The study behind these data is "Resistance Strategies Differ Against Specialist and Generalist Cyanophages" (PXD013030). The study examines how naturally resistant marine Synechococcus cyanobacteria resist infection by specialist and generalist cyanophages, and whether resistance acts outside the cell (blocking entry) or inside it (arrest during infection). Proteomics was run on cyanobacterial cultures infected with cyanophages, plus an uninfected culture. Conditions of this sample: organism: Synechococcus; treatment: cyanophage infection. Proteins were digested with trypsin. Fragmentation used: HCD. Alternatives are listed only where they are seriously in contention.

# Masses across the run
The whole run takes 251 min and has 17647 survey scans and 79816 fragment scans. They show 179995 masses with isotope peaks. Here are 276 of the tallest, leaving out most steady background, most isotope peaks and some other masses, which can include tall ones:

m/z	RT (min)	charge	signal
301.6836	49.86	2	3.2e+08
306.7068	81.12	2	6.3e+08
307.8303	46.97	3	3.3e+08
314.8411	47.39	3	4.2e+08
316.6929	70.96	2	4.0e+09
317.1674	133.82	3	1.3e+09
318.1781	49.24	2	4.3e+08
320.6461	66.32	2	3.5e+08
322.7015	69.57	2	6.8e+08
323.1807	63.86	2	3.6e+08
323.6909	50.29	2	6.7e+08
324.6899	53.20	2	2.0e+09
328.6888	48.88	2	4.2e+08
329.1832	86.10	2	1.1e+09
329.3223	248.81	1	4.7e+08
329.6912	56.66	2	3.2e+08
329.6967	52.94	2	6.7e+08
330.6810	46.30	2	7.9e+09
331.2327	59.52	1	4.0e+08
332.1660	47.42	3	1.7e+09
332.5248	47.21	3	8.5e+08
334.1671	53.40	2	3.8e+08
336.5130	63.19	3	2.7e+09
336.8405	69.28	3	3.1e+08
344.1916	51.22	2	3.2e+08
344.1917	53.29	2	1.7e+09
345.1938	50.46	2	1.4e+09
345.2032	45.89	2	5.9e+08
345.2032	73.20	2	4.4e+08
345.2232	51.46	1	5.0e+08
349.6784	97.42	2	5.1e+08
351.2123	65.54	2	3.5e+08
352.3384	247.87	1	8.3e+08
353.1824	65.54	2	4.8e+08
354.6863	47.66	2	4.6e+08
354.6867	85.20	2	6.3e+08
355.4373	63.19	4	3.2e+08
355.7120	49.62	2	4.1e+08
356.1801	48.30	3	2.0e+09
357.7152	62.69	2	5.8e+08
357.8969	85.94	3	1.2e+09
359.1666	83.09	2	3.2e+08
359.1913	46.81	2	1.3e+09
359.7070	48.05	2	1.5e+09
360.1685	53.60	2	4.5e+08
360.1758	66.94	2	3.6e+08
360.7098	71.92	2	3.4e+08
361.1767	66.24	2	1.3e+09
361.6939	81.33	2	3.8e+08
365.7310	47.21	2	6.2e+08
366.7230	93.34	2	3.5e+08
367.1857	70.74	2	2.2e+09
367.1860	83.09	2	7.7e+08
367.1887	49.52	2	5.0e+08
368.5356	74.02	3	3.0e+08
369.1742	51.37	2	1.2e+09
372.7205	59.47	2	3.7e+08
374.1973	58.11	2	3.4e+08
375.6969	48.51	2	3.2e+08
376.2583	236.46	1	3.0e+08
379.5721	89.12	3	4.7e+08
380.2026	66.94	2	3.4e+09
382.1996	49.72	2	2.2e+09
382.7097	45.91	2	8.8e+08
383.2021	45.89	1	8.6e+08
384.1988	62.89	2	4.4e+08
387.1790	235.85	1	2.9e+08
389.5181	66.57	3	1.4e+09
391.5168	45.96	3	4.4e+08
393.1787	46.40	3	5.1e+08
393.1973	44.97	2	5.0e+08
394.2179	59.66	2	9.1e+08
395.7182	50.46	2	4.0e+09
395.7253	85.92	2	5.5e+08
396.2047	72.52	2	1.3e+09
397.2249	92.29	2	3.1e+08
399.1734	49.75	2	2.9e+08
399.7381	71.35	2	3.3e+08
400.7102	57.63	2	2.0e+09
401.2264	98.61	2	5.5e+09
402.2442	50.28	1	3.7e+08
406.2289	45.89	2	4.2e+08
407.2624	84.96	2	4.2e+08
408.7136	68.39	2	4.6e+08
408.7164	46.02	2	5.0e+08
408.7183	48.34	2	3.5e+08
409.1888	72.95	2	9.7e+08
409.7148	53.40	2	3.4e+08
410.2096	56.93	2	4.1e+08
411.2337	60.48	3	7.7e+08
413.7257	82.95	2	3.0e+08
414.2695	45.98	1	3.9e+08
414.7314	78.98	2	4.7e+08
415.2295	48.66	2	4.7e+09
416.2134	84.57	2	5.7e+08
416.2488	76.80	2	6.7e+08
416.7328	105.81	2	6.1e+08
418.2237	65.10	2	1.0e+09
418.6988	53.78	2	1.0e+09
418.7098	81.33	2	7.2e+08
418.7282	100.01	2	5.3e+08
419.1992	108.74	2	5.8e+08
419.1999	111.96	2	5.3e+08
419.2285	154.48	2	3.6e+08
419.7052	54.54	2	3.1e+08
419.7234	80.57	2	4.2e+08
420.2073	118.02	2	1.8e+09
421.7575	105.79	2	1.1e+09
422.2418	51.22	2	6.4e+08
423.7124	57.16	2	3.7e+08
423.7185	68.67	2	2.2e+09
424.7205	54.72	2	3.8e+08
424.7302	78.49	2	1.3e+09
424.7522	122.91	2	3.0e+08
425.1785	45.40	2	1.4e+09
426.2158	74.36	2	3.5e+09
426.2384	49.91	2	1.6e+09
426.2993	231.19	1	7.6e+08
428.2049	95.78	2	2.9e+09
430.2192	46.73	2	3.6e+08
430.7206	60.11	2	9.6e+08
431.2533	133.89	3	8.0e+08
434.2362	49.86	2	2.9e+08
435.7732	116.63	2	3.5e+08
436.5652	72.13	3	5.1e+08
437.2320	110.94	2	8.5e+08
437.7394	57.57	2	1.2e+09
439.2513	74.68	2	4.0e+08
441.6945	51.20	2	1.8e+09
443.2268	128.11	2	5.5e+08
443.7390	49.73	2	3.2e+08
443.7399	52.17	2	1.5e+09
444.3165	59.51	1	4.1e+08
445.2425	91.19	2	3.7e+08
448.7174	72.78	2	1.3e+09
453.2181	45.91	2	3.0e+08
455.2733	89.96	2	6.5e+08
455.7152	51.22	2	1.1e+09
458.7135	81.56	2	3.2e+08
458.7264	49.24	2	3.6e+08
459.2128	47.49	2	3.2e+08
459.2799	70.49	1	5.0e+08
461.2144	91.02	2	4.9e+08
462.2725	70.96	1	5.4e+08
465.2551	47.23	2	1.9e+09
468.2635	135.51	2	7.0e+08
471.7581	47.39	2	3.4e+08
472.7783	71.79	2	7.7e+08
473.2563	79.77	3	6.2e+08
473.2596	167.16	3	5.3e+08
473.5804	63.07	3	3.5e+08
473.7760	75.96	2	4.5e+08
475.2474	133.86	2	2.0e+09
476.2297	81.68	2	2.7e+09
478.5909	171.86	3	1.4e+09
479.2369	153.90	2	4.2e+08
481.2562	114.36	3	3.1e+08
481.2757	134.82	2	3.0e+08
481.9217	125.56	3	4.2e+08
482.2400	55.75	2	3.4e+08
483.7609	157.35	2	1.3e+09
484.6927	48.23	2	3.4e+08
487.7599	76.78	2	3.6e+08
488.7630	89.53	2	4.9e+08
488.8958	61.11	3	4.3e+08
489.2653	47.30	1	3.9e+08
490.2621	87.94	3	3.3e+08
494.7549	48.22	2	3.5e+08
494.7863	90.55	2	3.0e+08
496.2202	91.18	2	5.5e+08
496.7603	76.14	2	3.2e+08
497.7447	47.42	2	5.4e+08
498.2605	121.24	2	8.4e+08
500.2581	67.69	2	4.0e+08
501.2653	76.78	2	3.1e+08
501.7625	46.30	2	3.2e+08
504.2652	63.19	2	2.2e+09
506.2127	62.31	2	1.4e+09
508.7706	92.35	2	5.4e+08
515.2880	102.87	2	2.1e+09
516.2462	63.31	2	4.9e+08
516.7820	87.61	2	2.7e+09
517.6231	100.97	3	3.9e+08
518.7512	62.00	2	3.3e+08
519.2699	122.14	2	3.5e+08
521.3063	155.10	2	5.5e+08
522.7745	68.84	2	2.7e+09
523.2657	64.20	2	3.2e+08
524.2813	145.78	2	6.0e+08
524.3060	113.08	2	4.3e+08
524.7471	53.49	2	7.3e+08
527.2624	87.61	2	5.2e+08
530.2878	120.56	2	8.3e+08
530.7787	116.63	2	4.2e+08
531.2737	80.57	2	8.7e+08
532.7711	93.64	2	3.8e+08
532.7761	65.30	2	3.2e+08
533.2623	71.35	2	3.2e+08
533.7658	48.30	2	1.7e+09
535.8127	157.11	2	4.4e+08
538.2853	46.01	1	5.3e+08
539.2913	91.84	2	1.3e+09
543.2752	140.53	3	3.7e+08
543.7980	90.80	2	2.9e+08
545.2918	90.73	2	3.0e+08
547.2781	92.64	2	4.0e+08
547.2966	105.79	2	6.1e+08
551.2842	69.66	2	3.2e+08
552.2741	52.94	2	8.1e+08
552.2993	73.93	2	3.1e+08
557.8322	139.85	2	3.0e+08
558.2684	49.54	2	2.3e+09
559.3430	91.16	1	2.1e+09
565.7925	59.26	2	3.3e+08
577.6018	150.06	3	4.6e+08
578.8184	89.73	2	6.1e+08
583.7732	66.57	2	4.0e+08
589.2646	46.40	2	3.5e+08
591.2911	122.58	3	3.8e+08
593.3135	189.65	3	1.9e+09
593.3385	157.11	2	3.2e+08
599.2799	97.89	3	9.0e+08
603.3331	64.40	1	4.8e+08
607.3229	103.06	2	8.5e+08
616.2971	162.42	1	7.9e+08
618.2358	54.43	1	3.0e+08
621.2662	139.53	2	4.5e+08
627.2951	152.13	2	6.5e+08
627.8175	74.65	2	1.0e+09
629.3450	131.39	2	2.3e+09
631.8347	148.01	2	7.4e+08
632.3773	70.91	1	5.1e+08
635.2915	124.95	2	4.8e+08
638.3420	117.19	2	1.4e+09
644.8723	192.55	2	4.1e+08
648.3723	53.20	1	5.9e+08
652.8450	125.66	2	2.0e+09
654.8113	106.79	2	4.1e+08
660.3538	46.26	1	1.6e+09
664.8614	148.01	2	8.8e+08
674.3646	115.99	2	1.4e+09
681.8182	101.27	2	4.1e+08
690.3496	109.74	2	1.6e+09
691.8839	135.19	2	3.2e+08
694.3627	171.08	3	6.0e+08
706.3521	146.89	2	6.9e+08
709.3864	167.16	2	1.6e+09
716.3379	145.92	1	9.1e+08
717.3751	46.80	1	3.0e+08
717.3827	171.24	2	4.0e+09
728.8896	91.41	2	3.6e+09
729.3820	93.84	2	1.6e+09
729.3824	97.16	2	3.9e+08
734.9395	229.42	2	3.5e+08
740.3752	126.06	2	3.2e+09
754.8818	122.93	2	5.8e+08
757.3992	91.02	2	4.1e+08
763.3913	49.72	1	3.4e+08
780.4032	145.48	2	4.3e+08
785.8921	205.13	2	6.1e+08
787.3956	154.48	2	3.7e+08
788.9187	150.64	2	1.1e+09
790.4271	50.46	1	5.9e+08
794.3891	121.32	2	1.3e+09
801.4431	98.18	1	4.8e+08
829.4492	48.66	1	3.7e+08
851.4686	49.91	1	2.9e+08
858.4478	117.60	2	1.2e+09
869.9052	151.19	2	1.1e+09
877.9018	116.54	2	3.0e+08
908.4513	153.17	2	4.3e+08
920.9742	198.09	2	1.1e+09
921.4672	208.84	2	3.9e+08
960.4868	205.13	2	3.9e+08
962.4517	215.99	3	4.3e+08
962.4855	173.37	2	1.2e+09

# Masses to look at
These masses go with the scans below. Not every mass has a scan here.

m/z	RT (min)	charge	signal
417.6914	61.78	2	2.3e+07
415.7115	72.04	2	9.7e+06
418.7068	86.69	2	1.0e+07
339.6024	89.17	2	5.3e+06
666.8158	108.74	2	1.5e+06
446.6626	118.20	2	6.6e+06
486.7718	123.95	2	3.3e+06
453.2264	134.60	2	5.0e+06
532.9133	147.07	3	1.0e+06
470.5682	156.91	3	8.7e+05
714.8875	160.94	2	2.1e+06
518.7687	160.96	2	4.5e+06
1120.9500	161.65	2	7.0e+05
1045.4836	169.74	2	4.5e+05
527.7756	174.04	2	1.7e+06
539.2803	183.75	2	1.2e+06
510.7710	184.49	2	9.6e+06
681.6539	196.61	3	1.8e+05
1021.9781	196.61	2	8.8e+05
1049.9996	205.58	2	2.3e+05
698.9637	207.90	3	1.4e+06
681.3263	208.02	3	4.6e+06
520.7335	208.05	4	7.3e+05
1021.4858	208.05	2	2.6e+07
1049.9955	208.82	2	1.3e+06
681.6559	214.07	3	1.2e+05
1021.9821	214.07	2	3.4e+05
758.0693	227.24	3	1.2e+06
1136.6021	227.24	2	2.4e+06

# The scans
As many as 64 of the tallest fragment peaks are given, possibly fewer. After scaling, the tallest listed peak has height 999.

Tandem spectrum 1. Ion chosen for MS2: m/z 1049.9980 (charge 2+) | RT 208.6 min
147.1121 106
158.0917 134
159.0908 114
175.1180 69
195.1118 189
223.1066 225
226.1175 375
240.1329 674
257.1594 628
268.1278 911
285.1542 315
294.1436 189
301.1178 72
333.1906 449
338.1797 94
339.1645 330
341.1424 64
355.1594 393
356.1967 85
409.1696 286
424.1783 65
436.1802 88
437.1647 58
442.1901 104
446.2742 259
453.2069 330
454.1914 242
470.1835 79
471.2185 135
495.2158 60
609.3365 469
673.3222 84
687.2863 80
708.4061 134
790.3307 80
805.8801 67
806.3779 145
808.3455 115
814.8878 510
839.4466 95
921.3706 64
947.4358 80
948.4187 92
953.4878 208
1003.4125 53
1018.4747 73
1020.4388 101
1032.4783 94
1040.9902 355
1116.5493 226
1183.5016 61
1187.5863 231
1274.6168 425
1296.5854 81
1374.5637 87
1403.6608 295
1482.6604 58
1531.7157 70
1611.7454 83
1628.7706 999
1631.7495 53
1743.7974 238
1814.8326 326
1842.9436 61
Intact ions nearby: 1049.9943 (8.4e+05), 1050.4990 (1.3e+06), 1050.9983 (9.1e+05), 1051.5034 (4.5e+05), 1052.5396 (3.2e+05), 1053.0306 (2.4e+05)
Call: no peptide assigned

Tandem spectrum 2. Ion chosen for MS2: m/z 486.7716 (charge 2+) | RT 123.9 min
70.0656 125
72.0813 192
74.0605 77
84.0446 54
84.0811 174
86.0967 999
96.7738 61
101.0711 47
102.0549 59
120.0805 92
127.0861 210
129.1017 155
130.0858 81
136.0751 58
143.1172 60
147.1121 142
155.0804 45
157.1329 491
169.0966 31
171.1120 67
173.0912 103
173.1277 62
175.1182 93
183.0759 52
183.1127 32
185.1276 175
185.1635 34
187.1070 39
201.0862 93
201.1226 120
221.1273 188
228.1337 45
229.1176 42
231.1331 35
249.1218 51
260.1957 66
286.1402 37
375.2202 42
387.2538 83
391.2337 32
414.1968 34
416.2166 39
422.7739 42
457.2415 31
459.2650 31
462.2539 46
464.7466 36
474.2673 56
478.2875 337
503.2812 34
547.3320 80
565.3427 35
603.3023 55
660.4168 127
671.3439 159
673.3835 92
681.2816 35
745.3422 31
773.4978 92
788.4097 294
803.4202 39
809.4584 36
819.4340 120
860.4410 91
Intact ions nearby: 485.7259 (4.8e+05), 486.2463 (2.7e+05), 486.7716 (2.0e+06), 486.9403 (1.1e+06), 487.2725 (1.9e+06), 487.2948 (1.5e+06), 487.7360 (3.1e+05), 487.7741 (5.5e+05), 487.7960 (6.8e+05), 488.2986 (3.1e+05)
Call: ALN[+0.9840]GIQLDK, 0.98
Ions assigned: {"immonium Q-NH3": 84.04, "immonium K-NH3": 84.08, "immonium L/I": 86.10, "immonium Q": 101.07, "y1-H2O+": 129.10, "y1-NH3+": 130.09, "y1+": 147.11, "a2+": 157.13, "b2+": 185.13, "internal LN[+0.9840]G": 286.14, "y3+": 375.22, "internal N[+0.9840]GIQ": 414.20, "y4+": 503.28, "y6+": 673.38, "y7+": 788.41}

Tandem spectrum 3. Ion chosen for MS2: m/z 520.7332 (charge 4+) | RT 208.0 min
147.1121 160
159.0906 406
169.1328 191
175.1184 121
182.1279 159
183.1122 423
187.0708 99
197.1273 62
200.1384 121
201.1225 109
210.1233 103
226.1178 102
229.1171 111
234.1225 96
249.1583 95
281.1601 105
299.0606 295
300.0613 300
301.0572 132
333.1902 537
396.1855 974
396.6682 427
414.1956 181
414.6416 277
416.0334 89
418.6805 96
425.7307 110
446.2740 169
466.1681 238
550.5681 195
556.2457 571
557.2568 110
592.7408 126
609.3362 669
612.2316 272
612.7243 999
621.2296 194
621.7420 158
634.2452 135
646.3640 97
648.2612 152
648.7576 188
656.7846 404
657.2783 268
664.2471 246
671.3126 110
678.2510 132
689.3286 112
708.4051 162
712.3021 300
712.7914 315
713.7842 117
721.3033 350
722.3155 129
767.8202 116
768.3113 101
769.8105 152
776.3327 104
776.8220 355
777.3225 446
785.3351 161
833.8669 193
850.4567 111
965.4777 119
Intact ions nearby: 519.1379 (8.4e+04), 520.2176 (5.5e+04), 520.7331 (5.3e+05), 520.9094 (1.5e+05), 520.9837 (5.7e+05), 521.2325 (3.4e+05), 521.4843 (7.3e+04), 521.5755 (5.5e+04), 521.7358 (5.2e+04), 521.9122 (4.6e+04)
Call: QVADPQESAYNMVYLWK plus a calcium ion in place of two protons (+37.947 Da), site not determined, 0.90
Ions assigned: {"y1+": 147.11, "immonium W": 159.09, "a2+": 200.14, "b2-H2O+": 210.12, "b3-H2O+": 281.16, "y2+": 333.19, "b4-H2O+": 396.19, "b4+": 414.20, "y3+": 446.27, "y4+": 609.34, "y5+": 708.41, "y11-H2O++": 712.30, "y11-NH3++": 712.79, "y11++": 721.30, "y12-H2O++": 776.33, "y12-NH3++": 776.82, "y12-NH3++ isotope": 777.32, "y12++": 785.34, "y13++": 833.87}

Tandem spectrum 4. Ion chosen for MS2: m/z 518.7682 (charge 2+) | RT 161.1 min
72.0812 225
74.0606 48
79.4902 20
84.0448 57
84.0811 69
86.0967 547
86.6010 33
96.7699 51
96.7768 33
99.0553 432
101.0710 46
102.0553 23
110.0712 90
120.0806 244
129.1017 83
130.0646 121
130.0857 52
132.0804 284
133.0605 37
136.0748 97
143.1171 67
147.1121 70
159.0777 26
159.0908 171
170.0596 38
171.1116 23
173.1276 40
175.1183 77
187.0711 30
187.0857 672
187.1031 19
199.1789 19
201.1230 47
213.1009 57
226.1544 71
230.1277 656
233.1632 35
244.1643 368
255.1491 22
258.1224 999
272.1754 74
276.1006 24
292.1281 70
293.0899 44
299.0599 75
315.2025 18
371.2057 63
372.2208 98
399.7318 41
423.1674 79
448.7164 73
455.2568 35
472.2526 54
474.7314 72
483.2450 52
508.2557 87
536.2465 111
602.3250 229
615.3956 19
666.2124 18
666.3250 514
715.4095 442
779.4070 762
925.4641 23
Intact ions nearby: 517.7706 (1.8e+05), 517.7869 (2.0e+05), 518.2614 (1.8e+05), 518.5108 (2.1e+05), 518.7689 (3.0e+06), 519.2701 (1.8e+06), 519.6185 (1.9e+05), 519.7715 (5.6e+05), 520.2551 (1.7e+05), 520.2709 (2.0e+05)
Call: AWLFM[+15.9949]GAPK, 0.99
Ions assigned: {"immonium K-NH3": 84.08, "immonium L/I": 86.10, "immonium F": 120.08, "y1-H2O+": 129.10, "y1-NH3+": 130.09, "y1+": 147.11, "immonium W": 159.09, "y2-H2O+": 226.15, "a2+": 230.13, "y2+": 244.16, "b2+": 258.12, "internal M[+15.9949]GA": 276.10, "y3+": 315.20, "b3+": 371.21, "y4+": 372.22, "internal FM[+15.9949]GA": 423.17, "y5-CH4SO+": 455.26, "y8-NH3++": 474.73, "y8++": 483.25, "y6-CH4SO+": 602.33, "y6+": 666.33, "y7-CH4SO+": 715.41, "y7+": 779.41}

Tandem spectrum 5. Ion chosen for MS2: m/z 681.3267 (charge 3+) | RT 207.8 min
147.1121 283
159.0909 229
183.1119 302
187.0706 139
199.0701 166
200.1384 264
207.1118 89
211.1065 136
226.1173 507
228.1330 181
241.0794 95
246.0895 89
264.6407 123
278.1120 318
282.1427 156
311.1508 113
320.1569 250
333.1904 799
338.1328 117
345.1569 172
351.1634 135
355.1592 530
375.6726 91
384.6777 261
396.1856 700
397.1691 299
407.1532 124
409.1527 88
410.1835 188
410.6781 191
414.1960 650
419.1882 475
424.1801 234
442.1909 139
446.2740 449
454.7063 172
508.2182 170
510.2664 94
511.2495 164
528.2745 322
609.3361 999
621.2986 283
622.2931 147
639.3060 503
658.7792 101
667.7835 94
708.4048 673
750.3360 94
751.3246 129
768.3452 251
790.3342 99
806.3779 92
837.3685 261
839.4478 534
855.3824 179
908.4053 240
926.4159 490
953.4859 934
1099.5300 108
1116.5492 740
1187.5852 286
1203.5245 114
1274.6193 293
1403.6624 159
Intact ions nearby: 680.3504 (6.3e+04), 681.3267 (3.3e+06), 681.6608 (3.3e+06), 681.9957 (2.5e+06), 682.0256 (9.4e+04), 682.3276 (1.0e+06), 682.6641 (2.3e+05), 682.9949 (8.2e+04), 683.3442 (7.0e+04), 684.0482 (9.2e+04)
Compared with scan 3, the neutral mass is about 37.95 Da lighter. Recurring here: that scan's b4+, y1+, y2+, y3+, y4+ and y5+.
Call: QVADPQESAYNMVYLWK, 0.99
Ions assigned: {"y1+": 147.11, "immonium W": 159.09, "internal AD": 187.07, "a2+": 200.14, "b2-NH3+": 211.11, "internal PQ": 226.12, "b2+": 228.13, "internal NM": 246.09, "internal YN": 278.11, "b3-NH3+": 282.14, "y2+": 333.19, "internal NMV": 345.16, "internal PQE": 355.16, "b4-H2O+": 396.19, "b4-NH3+": 397.17, "internal YNM": 409.15, "b4+": 414.20, "internal PQES": 442.19, "y3+": 446.27, "internal YNMV": 508.22, "b5+": 511.25, "y4+": 609.34, "b6-H2O+": 621.30, "b6+": 639.31, "y5+": 708.40, "b7-H2O+": 750.34, "b7-NH3+": 751.32, "b7+": 768.35, "y13-NH3++": 806.38, "b8-H2O+": 837.37, "y6+": 839.45, "b8+": 855.38, "b9-H2O+": 908.41, "b9+": 926.42, "y7+": 953.49, "y8-NH3+": 1099.53, "y8+": 1116.55, "y9+": 1187.59, "b11+": 1203.52, "y10+": 1274.62, "y11+": 1403.66}

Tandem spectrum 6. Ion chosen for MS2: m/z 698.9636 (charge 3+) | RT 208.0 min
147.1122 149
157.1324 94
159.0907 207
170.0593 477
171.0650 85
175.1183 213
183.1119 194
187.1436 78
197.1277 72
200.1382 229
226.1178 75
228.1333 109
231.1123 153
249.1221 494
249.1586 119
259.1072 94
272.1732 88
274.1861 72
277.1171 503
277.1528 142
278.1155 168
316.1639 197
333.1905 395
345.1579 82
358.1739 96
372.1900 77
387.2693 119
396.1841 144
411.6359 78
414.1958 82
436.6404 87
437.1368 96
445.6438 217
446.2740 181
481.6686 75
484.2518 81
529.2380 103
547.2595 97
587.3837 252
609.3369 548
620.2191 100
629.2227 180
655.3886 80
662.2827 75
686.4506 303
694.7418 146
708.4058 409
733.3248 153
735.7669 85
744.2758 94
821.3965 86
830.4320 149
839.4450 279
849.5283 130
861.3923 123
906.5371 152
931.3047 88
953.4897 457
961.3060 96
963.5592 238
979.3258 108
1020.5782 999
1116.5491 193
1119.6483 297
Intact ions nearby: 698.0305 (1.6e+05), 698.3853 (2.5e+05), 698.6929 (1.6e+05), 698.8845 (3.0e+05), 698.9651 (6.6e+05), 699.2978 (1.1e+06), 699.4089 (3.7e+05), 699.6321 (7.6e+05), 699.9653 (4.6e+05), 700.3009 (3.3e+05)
Compared with scan 5, the neutral mass is about 52.91 Da heavier. Shared peaks include that scan's y1+, y2+, y3+, y4+, y5+, y6+, y7+ and y8+. Moved by the same mass: that scan's b9+ to 979.33.
Call: QVADPQESAYNMVYLWK and an iron(III) ion in place of three protons (+52.911 Da), position not fixed by the fragments, 0.90
Ions assigned: {"y1+": 147.11, "immonium W": 159.09, "a2+": 200.14, "b2+": 228.13, "y2-NH3+": 316.16, "y2+": 333.19, "internal NMV": 345.16, "b4-H2O+": 396.18, "b4+": 414.20, "y3+": 446.27, "y4+": 609.34, "y5+": 708.41, "y6+": 839.45, "y7+": 953.49, "b9+": 979.33, "y8+": 1116.55}

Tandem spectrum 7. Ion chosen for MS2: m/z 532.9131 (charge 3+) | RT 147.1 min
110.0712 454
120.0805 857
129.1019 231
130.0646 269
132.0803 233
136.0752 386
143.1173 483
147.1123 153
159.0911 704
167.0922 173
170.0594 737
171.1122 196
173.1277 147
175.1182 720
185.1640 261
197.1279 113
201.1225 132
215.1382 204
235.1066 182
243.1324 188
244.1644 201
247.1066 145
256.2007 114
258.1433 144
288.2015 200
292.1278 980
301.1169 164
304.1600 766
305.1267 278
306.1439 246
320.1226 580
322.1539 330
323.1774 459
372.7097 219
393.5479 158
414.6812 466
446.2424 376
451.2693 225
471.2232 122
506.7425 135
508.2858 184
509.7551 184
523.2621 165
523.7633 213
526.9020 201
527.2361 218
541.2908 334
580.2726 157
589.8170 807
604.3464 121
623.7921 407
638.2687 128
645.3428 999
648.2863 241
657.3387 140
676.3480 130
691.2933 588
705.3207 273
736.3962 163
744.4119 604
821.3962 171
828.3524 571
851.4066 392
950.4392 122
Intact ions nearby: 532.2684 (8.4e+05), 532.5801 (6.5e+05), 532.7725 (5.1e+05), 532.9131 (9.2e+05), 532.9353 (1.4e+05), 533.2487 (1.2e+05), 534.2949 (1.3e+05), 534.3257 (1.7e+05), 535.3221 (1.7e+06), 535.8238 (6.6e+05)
Call: WYSFAIHGTNDER via the M+1 peak, 0.99
Ions assigned: {"immonium H": 110.07, "immonium F": 120.08, "immonium Y": 136.08, "immonium W": 159.09, "y1+": 175.12, "y2+": 304.16, "internal SFA": 306.14, "a2+": 322.15, "y7++": 414.68, "y8++": 471.22, "y9++": 506.74, "prec-NH3+++": 526.90, "prec-NH3+++ isotope": 527.24, "y10++": 580.27, "y11++": 623.79, "b11-NH3++": 638.27, "y6+": 691.29, "y12++": 705.32, "y7+": 828.35}

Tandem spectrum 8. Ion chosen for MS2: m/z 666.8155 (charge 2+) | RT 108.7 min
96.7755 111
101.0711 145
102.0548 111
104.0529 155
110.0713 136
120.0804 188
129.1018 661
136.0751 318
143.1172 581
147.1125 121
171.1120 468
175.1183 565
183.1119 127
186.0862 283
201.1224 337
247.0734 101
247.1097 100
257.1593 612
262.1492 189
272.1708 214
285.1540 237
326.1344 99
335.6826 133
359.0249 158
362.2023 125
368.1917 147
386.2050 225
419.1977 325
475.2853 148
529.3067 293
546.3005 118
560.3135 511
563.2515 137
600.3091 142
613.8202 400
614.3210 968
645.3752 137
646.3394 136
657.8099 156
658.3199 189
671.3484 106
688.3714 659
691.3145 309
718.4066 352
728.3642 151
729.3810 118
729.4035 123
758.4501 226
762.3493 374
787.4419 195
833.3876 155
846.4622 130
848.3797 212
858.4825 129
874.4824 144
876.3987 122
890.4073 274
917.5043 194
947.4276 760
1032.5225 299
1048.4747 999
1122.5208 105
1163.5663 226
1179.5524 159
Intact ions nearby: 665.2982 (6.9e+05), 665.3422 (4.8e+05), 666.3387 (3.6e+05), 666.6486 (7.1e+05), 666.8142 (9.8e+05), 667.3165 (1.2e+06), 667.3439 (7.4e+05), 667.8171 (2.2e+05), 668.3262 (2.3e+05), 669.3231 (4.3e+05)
Call: AGGVTGGAAGAWSDR, 0.99
Ions assigned: {"a2+": 101.07, "y1+": 175.12, "b3+": 186.09, "a4+": 257.16, "b4+": 285.15, "b5-H2O+": 368.19, "b5+": 386.21, "y4+": 563.25, "prec-H2O++": 657.81, "y6+": 691.31, "y7+": 762.35, "y8+": 833.39, "y9+": 890.41, "y10+": 947.43, "y11+": 1048.47}
Likely interfering peptide: AVMDAQGSVLTNK [z=2] - y1+ 147.11, b2+ 171.11, y3+ 362.20, y4+ 475.29, y7+ 718.41, y8+ 846.46, y9+ 917.50, y10+ 1032.52, y11+ 1163.57

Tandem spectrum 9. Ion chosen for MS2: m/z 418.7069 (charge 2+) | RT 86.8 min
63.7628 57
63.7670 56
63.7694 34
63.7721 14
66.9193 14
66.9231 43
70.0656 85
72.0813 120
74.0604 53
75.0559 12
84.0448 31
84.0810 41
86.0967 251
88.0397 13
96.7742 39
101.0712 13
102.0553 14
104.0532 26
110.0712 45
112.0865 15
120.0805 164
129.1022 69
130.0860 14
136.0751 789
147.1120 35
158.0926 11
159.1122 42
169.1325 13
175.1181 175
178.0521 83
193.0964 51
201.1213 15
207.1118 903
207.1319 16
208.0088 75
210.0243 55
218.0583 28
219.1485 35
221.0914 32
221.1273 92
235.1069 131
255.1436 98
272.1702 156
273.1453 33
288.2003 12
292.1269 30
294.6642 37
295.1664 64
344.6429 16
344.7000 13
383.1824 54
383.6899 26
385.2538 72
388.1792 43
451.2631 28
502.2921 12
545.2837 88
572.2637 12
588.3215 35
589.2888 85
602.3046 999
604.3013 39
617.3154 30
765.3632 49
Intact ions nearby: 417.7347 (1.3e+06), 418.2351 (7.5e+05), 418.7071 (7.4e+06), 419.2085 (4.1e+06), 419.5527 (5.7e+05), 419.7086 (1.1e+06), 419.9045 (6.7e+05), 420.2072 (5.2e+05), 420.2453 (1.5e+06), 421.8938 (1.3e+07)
Call: AYGC[+57.0215]IPR, 0.99
Ions assigned: {"immonium P": 70.07, "immonium L/I": 86.10, "immonium R-NH3": 112.09, "immonium Y": 136.08, "y1-NH3+": 158.09, "y1+": 175.12, "internal YG-CO": 193.10, "a2+": 207.11, "internal GC[+57.0215]": 218.06, "internal YG": 221.09, "b2+": 235.11, "y2-NH3+": 255.14, "y2+": 272.17, "y4++": 273.15, "b3+": 292.13, "y3+": 385.25, "y4+": 545.28, "y5+": 602.30, "y6+": 765.36}

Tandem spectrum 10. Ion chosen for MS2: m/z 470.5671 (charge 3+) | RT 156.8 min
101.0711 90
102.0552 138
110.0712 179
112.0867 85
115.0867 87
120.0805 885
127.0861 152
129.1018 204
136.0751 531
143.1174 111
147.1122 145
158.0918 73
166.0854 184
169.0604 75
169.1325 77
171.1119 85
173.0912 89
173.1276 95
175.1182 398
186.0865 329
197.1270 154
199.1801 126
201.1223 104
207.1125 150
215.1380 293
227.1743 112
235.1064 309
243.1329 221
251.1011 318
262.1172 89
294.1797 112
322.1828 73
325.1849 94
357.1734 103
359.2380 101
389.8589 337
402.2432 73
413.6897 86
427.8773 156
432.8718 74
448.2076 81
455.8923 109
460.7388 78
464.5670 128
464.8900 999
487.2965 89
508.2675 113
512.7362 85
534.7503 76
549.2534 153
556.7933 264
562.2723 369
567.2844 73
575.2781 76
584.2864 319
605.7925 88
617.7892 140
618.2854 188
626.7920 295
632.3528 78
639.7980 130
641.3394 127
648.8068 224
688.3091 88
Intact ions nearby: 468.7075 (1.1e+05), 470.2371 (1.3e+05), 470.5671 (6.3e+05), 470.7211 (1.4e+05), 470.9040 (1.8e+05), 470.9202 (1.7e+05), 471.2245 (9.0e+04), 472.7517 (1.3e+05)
Call: LEVLEAETQLAR + a calcium ion in place of two protons (+37.947 Da) (site open), 0.90
Ions assigned: {"immonium Q": 101.07, "immonium E": 102.06, "immonium R-NH3": 112.09, "y1-NH3+": 158.09, "y1+": 175.12, "a2+": 215.14, "b2+": 243.13, "y3+": 359.24, "y10+++": 389.86, "y7++": 413.69, "y11+++": 432.87, "prec-H2O+++": 464.57, "prec-NH3+++": 464.89, "y4+": 487.30, "y9++": 534.75, "y10-H2O++": 575.28, "y10++": 584.29, "y11-H2O++": 639.80, "y11++": 648.81}

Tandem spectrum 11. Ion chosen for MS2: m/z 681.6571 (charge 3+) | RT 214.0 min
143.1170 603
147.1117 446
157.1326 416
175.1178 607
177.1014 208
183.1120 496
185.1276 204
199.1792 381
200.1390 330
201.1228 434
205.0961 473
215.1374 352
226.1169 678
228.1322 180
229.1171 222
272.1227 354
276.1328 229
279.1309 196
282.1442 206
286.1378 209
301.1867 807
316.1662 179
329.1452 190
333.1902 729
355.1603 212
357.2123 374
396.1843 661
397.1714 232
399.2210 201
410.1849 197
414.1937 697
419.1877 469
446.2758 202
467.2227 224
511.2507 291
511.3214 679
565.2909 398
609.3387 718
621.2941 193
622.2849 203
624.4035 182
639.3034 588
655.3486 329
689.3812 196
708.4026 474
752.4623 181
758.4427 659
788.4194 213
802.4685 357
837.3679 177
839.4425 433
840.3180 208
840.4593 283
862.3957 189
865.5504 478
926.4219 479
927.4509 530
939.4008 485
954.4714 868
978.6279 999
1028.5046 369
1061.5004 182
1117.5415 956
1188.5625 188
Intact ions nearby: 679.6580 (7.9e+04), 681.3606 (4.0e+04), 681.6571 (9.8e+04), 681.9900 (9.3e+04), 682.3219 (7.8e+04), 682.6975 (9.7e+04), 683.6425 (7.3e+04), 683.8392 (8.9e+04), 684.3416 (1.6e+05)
Against scan 5, this peptide measures about 0.99 Da heavier. Shared peaks include that scan's b6+, b9+, y1+, y2+, y3+, y4+, y5+ and y6+. Moved by the same mass: scan 5's y7+ to 954.47, y8+ to 1117.54, y9+ to 1188.56.
Call: QVADPQESAYN[+0.9840]MVYLWK, 0.99
Ions assigned: {"y1+": 147.11, "a2+": 200.14, "b2+": 228.13, "b3-NH3+": 282.14, "internal VAD": 286.14, "y2-NH3+": 316.17, "y2+": 333.19, "internal PQE": 355.16, "b4-H2O+": 396.18, "b4-NH3+": 397.17, "b4+": 414.19, "y3+": 446.28, "b5+": 511.25, "y4+": 609.34, "b6-H2O+": 621.29, "b6-NH3+": 622.28, "b6+": 639.30, "y5+": 708.40, "b8-H2O+": 837.37, "y6+": 839.44, "b9+": 926.42, "y7+": 954.47, "y8+": 1117.54, "y9+": 1188.56}

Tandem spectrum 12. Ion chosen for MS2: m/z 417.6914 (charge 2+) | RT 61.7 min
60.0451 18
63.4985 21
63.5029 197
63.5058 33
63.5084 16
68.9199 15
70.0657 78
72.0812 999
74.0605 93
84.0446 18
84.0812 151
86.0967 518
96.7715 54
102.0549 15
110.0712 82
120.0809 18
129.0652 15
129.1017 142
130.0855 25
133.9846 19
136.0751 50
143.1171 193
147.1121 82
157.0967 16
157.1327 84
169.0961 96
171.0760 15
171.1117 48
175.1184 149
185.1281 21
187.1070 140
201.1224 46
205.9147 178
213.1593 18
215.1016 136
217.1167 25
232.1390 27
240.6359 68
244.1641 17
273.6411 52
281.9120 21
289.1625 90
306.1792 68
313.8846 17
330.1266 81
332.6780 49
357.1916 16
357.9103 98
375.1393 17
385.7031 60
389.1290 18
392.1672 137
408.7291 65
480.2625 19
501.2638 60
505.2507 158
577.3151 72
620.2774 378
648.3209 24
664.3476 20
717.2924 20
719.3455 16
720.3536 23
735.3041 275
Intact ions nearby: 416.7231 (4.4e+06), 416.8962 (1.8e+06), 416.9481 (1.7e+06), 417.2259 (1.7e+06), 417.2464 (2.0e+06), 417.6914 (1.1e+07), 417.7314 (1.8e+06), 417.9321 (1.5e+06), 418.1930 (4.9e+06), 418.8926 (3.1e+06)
Call: VDDLC[+57.0215]GR, 0.99
Ions assigned: {"immonium V": 72.08, "immonium L/I": 86.10, "y1+": 175.12, "a2+": 187.11, "b2+": 215.10, "y2+": 232.14, "b3+": 330.13, "y3-NH3+": 375.14, "y3+": 392.17, "y4+": 505.25, "y5+": 620.28, "y6-H2O+": 717.29, "y6+": 735.30}

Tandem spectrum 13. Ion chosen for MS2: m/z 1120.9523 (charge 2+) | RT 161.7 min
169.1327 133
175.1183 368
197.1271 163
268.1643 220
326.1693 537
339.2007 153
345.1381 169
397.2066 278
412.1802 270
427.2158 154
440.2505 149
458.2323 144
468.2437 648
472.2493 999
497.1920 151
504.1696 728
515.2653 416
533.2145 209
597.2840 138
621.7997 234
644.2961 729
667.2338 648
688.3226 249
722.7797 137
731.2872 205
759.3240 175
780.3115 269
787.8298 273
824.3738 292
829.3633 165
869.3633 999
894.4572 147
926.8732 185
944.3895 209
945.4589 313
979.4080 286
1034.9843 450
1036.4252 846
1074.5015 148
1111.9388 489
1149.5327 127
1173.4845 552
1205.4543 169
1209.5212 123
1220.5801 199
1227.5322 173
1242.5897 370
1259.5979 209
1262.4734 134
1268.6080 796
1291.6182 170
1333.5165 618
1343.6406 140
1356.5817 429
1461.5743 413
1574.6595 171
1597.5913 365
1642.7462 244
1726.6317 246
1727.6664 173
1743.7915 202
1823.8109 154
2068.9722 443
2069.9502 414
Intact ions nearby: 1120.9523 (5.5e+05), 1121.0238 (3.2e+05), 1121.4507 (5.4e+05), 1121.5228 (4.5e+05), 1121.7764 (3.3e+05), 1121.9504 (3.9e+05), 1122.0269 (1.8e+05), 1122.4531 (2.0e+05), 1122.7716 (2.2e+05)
Call: SN[-17.0265]GFDYLQC[+57.0215]HGGYDEGPGER, 0.70
Ions assigned: {"y1+": 175.12, "y4+": 458.23, "b5+": 504.17, "y6+": 644.30, "b6+": 667.23, "y13-NH3++": 722.78, "y13++": 731.29, "y7+": 759.32, "b7+": 780.31, "y14++": 787.83, "y15++": 869.36, "y16++": 926.87, "y9+": 979.41, "y10+": 1036.43, "prec-H2O++": 1111.94, "y11+": 1173.48, "b10+": 1205.45, "b11+": 1262.47, "y12+": 1333.52, "y13+": 1461.57, "y14+": 1574.66, "b14+": 1597.59, "b15+": 1726.63}

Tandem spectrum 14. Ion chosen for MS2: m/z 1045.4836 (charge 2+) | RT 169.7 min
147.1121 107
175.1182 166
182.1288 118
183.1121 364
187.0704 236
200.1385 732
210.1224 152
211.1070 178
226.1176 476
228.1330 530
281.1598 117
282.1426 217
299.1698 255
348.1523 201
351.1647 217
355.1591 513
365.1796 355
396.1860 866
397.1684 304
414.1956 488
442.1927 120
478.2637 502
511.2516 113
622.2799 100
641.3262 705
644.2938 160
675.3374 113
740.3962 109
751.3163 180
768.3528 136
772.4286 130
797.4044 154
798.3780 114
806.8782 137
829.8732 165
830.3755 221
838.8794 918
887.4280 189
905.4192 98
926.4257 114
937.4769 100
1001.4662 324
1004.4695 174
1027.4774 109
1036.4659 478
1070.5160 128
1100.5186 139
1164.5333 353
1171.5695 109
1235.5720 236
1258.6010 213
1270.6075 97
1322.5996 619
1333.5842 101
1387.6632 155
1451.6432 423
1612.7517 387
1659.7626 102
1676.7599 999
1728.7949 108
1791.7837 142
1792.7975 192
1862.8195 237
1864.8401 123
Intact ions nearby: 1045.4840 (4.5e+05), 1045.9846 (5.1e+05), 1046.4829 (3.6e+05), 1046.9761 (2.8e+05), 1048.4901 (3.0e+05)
Relative to scan 5, this peptide measures about 47.99 Da heavier. Shared peaks include scan 5's b2+, b4+, b5+, b7+, b9+ and y1+. Moved by the same mass: scan 5's y6+ to 887.43, y7+ to 1001.47, y8+ to 1164.53, y9+ to 1235.57, y10+ to 1322.60.
Call: QVADPQESAYNM[+15.9949]VYLW[+31.9898]K, 0.90
Ions assigned: {"y1+": 147.11, "internal AD": 187.07, "a2+": 200.14, "b2-H2O+": 210.12, "b2-NH3+": 211.11, "internal PQ": 226.12, "b2+": 228.13, "b3-H2O+": 281.16, "b3-NH3+": 282.14, "b3+": 299.17, "y2-NH3+": 348.15, "internal PQE": 355.16, "y2+": 365.18, "b4-H2O+": 396.19, "b4-NH3+": 397.17, "b4+": 414.20, "internal PQES": 442.19, "y3+": 478.26, "b5+": 511.25, "b6-NH3+": 622.28, "y4+": 641.33, "y5+": 740.40, "b7-NH3+": 751.32, "b7+": 768.35, "y13-CH4SO++": 806.88, "y13-H2O++": 829.87, "y13-NH3++": 830.38, "y13++": 838.88, "y6+": 887.43, "b9+": 926.43, "y7-CH4SO+": 937.48, "y7+": 1001.47, "prec-H2O++": 1036.47, "y8+": 1164.53, "y9-CH4SO+": 1171.57, "y9+": 1235.57, "y10-CH4SO+": 1258.60, "y10+": 1322.60, "y11+": 1451.64, "y13-CH4SO+": 1612.75, "y13+": 1676.76, "y14+": 1791.78, "y14+ isotope": 1792.80, "y15+": 1862.82}

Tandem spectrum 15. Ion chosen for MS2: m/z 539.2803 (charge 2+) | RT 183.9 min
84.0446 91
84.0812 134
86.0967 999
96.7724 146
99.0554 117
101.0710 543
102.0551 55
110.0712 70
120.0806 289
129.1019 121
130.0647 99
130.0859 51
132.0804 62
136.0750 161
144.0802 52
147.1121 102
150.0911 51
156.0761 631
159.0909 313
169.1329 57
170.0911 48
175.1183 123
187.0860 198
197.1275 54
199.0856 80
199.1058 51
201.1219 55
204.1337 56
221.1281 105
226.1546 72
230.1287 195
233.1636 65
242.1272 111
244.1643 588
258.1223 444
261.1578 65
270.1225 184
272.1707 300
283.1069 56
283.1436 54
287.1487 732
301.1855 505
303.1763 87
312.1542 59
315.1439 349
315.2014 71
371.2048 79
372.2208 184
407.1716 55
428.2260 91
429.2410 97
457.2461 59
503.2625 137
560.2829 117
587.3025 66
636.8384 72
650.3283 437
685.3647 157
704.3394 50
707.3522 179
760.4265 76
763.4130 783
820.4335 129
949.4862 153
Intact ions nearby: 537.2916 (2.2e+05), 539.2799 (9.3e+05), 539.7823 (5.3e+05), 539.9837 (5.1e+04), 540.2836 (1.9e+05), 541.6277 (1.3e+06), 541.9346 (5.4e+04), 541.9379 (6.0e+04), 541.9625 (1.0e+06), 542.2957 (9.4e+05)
Compared with scan 4, the neutral mass is about 41.02 Da heavier. Shared peaks include scan 4's y1+, y2+, y3+ and y4+.
Call: [+57.0215]-AWLFMGAPK, 0.75
Ions assigned: {"immonium K-NH3": 84.08, "immonium L/I": 86.10, "a1+": 101.07, "immonium F": 120.08, "y1-H2O+": 129.10, "y1-NH3+": 130.09, "y1+": 147.11, "immonium W": 159.09, "y2-H2O+": 226.15, "internal LF-CO": 233.16, "y2+": 244.16, "internal LF": 261.16, "a2+": 287.15, "b2+": 315.14, "y3+": 315.20, "y4+": 372.22, "internal FMGA": 407.17, "b3+": 428.23, "y5+": 503.26, "y6+": 650.33, "y7+": 763.41, "y8+": 949.49}

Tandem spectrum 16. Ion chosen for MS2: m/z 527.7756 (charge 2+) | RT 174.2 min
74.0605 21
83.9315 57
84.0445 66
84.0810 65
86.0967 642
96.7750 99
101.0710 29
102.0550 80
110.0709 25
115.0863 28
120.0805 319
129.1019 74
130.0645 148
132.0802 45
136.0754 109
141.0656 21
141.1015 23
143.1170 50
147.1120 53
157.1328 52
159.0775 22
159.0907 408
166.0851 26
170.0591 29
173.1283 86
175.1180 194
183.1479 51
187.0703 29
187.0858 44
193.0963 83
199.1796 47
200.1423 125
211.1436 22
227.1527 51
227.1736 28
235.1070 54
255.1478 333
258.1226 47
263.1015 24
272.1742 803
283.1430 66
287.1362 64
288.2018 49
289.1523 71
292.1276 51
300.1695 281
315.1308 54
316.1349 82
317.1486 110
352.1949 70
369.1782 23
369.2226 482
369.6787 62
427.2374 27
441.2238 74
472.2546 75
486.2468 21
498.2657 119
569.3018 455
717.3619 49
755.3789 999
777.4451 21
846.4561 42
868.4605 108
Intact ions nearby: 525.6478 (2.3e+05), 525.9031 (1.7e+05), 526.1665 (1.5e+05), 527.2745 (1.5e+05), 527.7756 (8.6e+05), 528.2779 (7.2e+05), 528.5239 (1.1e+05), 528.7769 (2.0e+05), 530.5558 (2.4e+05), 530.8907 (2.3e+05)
Call: WLWAEPPR, 0.99
Ions assigned: {"immonium E-H2O": 84.04, "immonium L/I": 86.10, "immonium E": 102.06, "immonium W": 159.09, "y1+": 175.12, "internal WA": 258.12, "b2+": 300.17, "y3-NH3+": 352.19, "y3+": 369.22, "y6-NH3++": 369.68, "b3+": 486.25, "y4+": 498.27, "y5+": 569.30, "y6+": 755.38, "y7+": 868.46}

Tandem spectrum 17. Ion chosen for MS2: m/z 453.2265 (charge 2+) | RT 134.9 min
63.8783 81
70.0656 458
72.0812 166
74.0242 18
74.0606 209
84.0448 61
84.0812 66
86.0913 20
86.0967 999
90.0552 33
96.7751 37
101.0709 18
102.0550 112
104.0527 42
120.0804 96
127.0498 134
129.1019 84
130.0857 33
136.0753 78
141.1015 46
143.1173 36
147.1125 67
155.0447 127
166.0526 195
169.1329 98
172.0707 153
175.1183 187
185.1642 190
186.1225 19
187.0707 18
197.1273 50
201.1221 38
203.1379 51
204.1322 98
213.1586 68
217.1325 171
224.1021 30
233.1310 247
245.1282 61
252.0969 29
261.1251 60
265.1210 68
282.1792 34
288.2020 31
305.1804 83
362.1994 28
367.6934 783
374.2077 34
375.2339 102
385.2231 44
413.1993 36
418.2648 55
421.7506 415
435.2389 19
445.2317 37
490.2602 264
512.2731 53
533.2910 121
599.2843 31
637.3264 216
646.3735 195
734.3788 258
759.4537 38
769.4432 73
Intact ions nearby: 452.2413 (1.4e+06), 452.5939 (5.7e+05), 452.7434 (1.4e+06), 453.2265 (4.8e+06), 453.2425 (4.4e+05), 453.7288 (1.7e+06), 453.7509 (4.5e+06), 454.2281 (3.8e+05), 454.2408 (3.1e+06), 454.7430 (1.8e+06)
Call: GNPFDSLR, 0.99
Ions assigned: {"immonium P": 70.07, "immonium L/I": 86.10, "immonium F": 120.08, "b2-NH3+": 155.04, "b2+": 172.07, "y1+": 175.12, "internal SL": 201.12, "internal PF-CO": 217.13, "internal PF": 245.13, "b3-NH3+": 252.10, "y2+": 288.20, "y6++": 367.69, "y3+": 375.23, "y4+": 490.26, "y5+": 637.33, "y6+": 734.38}
Likely interfering peptide: M[+15.9949]LLDLTGK [z=2] - y1+ 147.11, y2+ 204.13, b2+ 261.13, y3+ 305.18, b3+ 374.21, y4+ 418.26, y5+ 533.29, y6+ 646.37, y7+ 759.45

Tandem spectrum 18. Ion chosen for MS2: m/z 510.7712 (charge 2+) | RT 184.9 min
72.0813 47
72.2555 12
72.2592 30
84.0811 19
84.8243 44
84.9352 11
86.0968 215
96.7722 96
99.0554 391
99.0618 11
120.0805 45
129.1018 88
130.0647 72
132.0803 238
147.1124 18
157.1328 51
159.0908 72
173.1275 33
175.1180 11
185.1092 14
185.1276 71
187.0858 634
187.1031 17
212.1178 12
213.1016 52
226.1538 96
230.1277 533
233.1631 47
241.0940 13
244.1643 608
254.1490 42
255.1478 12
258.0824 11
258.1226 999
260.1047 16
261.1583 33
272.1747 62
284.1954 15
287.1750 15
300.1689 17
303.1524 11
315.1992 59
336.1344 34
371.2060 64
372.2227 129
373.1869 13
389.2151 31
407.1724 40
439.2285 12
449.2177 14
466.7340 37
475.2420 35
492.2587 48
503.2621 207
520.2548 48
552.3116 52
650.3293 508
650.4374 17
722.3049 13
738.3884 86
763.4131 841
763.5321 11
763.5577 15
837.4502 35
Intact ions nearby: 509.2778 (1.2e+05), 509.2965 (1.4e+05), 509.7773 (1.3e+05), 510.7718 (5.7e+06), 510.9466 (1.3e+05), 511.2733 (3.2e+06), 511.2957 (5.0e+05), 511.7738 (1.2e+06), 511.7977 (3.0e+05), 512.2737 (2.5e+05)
Relative to scan 4, the neutral mass is about 15.99 Da lighter. Shared peaks include that scan's b2+, b3+, y1+, y2+, y3+ and y4+. Moved by the same mass: that scan's y6+ to 650.33, y7+ to 763.41.
Call: AWLFMGAPK, 0.99
Ions assigned: {"immonium K-NH3": 84.08, "immonium L/I": 86.10, "immonium F": 120.08, "y1-H2O+": 129.10, "y1+": 147.11, "immonium W": 159.09, "y2-H2O+": 226.15, "a2+": 230.13, "internal LF-CO": 233.16, "y2+": 244.16, "b2+": 258.12, "internal MGA": 260.10, "internal LF": 261.16, "internal WL-CO": 272.17, "internal WL": 300.17, "y3+": 315.20, "internal FMG": 336.13, "b3+": 371.21, "y4+": 372.22, "internal FMGA": 407.17, "internal LFMG": 449.22, "y8-NH3++": 466.73, "y5+": 503.26, "y6+": 650.33, "y7+": 763.41}

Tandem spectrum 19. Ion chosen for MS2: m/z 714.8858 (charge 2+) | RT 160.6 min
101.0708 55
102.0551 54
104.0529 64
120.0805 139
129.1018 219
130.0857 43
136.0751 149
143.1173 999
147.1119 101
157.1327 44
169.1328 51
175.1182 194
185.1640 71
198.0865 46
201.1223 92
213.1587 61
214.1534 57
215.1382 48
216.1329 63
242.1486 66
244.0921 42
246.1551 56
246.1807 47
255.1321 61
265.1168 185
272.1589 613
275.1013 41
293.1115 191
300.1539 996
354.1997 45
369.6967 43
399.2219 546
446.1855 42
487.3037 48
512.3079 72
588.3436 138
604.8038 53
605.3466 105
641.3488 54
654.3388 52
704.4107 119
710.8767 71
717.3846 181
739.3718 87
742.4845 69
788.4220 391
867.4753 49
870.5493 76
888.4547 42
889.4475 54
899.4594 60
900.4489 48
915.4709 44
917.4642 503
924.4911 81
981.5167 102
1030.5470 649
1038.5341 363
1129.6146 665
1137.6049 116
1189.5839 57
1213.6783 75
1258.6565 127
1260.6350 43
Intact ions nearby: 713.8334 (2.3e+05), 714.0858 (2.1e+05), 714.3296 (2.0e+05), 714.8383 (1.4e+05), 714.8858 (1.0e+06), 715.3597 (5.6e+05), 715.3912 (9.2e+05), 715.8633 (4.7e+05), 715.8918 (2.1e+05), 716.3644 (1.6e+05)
Call: [+57.0215]-LEVLEAETQLAR, 0.85
Ions assigned: {"immonium Q": 101.07, "immonium E": 102.06, "a1+": 143.12, "y1+": 175.12, "internal VL-CO": 185.16, "internal VL": 213.16, "internal QL-CO": 214.15, "internal QL": 242.15, "y2+": 246.16, "a2+": 272.16, "b2+": 300.15, "b3+": 399.22, "b4+": 512.31, "y5+": 588.34, "b5+": 641.35, "y6+": 717.38, "y7+": 788.42, "y8-H2O+": 899.46, "y8+": 917.46, "y9+": 1030.55, "y10+": 1129.61, "y11+": 1258.66}

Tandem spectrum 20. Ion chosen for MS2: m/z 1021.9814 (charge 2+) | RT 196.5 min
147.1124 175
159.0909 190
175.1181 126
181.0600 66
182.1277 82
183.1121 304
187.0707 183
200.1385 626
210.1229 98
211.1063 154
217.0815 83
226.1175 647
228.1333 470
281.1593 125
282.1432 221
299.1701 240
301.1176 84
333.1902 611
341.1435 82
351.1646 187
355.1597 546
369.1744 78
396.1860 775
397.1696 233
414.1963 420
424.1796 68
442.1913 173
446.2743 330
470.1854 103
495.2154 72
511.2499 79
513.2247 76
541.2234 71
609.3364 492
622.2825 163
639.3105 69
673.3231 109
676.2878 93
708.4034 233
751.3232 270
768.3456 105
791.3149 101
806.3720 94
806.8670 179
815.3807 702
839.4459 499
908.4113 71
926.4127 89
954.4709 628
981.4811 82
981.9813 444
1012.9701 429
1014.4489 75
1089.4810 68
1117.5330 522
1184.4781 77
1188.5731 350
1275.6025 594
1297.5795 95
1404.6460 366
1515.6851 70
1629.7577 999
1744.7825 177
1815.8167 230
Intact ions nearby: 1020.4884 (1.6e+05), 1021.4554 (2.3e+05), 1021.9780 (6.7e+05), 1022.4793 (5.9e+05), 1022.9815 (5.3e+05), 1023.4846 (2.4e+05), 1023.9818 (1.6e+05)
The same neutral mass as scan 11, at another charge, but 18 min earlier. Shared peaks include that scan's y2+, y3+, y4+, y5+, y6+, y7+, y8+ and y9+.
Call: QVADPQESAYN[+0.9840]MVYLWK, 0.99
Ions assigned: {"y1+": 147.11, "immonium W": 159.09, "internal AD": 187.07, "a2+": 200.14, "b2-H2O+": 210.12, "b2-NH3+": 211.11, "internal ES": 217.08, "internal PQ": 226.12, "b2+": 228.13, "b3-H2O+": 281.16, "b3-NH3+": 282.14, "b3+": 299.17, "y2+": 333.19, "internal DPQ": 341.14, "internal PQE": 355.16, "b4-H2O+": 396.19, "b4-NH3+": 397.17, "b4+": 414.20, "internal PQES": 442.19, "y3+": 446.27, "internal DPQE": 470.19, "b5+": 511.25, "internal PQESA": 513.22, "y4+": 609.34, "b6-NH3+": 622.28, "b6+": 639.31, "internal PQESAY": 676.29, "y5+": 708.40, "b7-NH3+": 751.32, "b7+": 768.35, "y13-H2O++": 806.37, "y13-NH3++": 806.87, "y13++": 815.38, "y6+": 839.45, "y15++": 908.41, "b9+": 926.41, "y7+": 954.47, "prec-H2O++": 1012.97, "b10+": 1089.48, "y8+": 1117.53, "y9+": 1188.57, "y10+": 1275.60, "y11+": 1404.65, "y12-NH3+": 1515.69, "y13+": 1629.76, "y14+": 1744.78, "y15+": 1815.82}

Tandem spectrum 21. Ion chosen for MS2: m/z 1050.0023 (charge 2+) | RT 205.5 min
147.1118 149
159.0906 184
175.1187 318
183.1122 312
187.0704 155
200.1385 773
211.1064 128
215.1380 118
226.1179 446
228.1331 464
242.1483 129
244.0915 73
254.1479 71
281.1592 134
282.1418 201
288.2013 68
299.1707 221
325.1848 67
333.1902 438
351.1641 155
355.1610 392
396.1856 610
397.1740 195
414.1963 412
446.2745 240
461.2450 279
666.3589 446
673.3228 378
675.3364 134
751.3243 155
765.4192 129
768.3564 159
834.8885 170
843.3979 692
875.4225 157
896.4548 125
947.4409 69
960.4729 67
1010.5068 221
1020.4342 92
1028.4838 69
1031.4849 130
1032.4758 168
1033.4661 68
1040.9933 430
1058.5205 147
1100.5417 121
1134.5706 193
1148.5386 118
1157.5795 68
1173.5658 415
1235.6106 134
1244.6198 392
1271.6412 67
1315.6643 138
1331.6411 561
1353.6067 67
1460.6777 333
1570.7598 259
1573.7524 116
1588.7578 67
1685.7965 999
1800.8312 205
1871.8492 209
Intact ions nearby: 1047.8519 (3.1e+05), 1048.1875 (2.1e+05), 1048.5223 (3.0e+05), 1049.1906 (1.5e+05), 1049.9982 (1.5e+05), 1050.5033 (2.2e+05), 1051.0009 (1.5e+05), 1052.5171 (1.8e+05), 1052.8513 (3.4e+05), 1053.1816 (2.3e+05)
Call: unidentified

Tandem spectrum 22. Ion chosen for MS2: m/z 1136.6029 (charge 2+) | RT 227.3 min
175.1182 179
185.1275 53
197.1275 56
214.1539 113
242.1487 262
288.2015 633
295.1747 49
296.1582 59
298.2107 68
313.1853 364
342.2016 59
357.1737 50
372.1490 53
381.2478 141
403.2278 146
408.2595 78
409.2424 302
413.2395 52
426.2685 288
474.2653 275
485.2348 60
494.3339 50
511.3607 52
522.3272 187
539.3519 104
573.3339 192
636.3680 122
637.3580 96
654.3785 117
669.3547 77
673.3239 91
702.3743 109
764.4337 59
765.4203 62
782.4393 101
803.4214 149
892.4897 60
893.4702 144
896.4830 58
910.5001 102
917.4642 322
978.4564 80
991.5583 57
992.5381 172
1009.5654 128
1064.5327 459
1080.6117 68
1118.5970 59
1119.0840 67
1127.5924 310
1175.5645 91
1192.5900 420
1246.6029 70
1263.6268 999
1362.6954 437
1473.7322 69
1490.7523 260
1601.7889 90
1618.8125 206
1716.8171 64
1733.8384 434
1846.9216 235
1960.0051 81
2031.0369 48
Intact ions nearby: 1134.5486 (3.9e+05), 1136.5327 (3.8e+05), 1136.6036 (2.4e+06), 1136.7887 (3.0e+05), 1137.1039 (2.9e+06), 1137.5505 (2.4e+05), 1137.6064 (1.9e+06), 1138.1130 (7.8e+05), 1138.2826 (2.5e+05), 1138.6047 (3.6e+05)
Call: QLALLDQQVAQFNTEVADLR, 0.99
Ions assigned: {"y1+": 175.12, "internal LA": 185.13, "a2+": 214.15, "b2+": 242.15, "y2+": 288.20, "b3-H2O+": 295.17, "b3-NH3+": 296.16, "internal LAL": 298.21, "b3+": 313.19, "internal LLD": 342.20, "internal LDQ": 357.17, "internal DQQ": 372.15, "y3+": 403.23, "b4-H2O+": 408.26, "b4-NH3+": 409.24, "internal ALLD": 413.24, "b4+": 426.27, "y4+": 474.27, "internal LDQQ": 485.23, "a5+": 511.36, "b5-NH3+": 522.33, "b5+": 539.35, "y5+": 573.33, "b6-H2O+": 636.37, "b6-NH3+": 637.36, "b6+": 654.38, "y6+": 702.37, "b7-H2O+": 764.43, "b7+": 782.44, "y7+": 803.42, "b8-H2O+": 892.49, "b8-NH3+": 893.47, "b8+": 910.50, "y8+": 917.46, "b9-H2O+": 991.56, "b9-NH3+": 992.54, "b9+": 1009.57, "y9+": 1064.53, "prec-H2O++": 1127.59, "y10-NH3+": 1175.56, "y10+": 1192.59, "y11-NH3+": 1246.60, "y11+": 1263.63, "y12+": 1362.70, "y13-NH3+": 1473.73, "y13+": 1490.75, "y14-NH3+": 1601.79, "y14+": 1618.81, "y15-NH3+": 1716.82, "y15+": 1733.84, "y16+": 1846.92, "y17+": 1960.01, "y18+": 2031.04}

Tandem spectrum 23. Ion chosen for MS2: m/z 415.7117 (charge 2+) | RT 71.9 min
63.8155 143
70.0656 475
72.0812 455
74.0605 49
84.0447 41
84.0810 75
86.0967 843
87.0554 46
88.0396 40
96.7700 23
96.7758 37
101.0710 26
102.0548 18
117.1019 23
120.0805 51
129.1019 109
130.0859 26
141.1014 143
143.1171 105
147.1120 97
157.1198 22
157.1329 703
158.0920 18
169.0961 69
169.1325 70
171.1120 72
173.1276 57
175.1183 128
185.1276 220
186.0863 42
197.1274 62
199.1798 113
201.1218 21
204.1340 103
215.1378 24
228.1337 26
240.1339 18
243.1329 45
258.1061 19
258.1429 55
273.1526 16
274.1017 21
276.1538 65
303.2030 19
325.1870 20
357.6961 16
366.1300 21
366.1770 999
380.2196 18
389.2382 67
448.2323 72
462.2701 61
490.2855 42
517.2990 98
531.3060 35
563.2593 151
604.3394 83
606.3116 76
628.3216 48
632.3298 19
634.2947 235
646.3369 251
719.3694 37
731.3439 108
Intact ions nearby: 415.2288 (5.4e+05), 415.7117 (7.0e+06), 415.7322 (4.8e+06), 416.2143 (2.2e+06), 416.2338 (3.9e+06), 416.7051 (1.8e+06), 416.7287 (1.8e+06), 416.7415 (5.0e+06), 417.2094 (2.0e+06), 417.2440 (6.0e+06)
Call: VPADLC[+57.0215]R, 0.99
Ions assigned: {"immonium P": 70.07, "immonium V": 72.08, "immonium L/I": 86.10, "immonium D": 88.04, "internal PA-CO": 141.10, "y1-NH3+": 158.09, "internal PA": 169.10, "a2+": 169.13, "y1+": 175.12, "b2+": 197.13, "y6++": 366.18, "y3+": 448.23, "y4+": 563.26, "y5+": 634.29, "y6+": 731.34}

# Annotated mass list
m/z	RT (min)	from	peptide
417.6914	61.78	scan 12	VDDLC[+57.0215]GR
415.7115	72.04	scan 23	VPADLC[+57.0215]R
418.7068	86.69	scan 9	AYGC[+57.0215]IPR
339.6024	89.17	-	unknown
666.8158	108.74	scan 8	AGGVTGGAAGAWSDR
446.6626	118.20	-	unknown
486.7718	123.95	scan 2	ALN[+0.9840]GIQLDK
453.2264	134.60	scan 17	GNPFDSLR
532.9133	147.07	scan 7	WYSFAIHGTNDER via the M+1 peak
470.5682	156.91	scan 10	LEVLEAETQLAR and a calcium ion in place of two protons (+37.947 Da), position not fixed by the fragments
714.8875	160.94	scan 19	[+57.0215]-LEVLEAETQLAR
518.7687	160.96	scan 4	AWLFM[+15.9949]GAPK
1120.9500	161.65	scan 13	SN[-17.0265]GFDYLQC[+57.0215]HGGYDEGPGER (uncertain)
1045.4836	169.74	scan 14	QVADPQESAYNM[+15.9949]VYLW[+31.9898]K
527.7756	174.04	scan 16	WLWAEPPR
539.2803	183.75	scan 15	[+57.0215]-AWLFMGAPK (uncertain)
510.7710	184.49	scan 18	AWLFMGAPK
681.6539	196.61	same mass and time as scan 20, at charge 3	QVADPQESAYN[+0.9840]MVYLWK
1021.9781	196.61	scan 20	QVADPQESAYN[+0.9840]MVYLWK
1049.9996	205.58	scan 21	unknown
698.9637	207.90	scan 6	QVADPQESAYNMVYLWK and an iron(III) ion in place of three protons (+52.911 Da), position not fixed by the fragments
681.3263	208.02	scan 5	QVADPQESAYNMVYLWK
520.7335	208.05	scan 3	QVADPQESAYNMVYLWK with a calcium ion in place of two protons (+37.947 Da); the site is not settled
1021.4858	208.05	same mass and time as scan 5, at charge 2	QVADPQESAYNMVYLWK
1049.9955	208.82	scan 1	unknown
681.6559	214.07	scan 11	QVADPQESAYN[+0.9840]MVYLWK
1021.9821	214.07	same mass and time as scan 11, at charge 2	QVADPQESAYN[+0.9840]MVYLWK
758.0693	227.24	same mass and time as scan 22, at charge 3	QLALLDQQVAQFNTEVADLR
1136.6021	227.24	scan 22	QLALLDQQVAQFNTEVADLR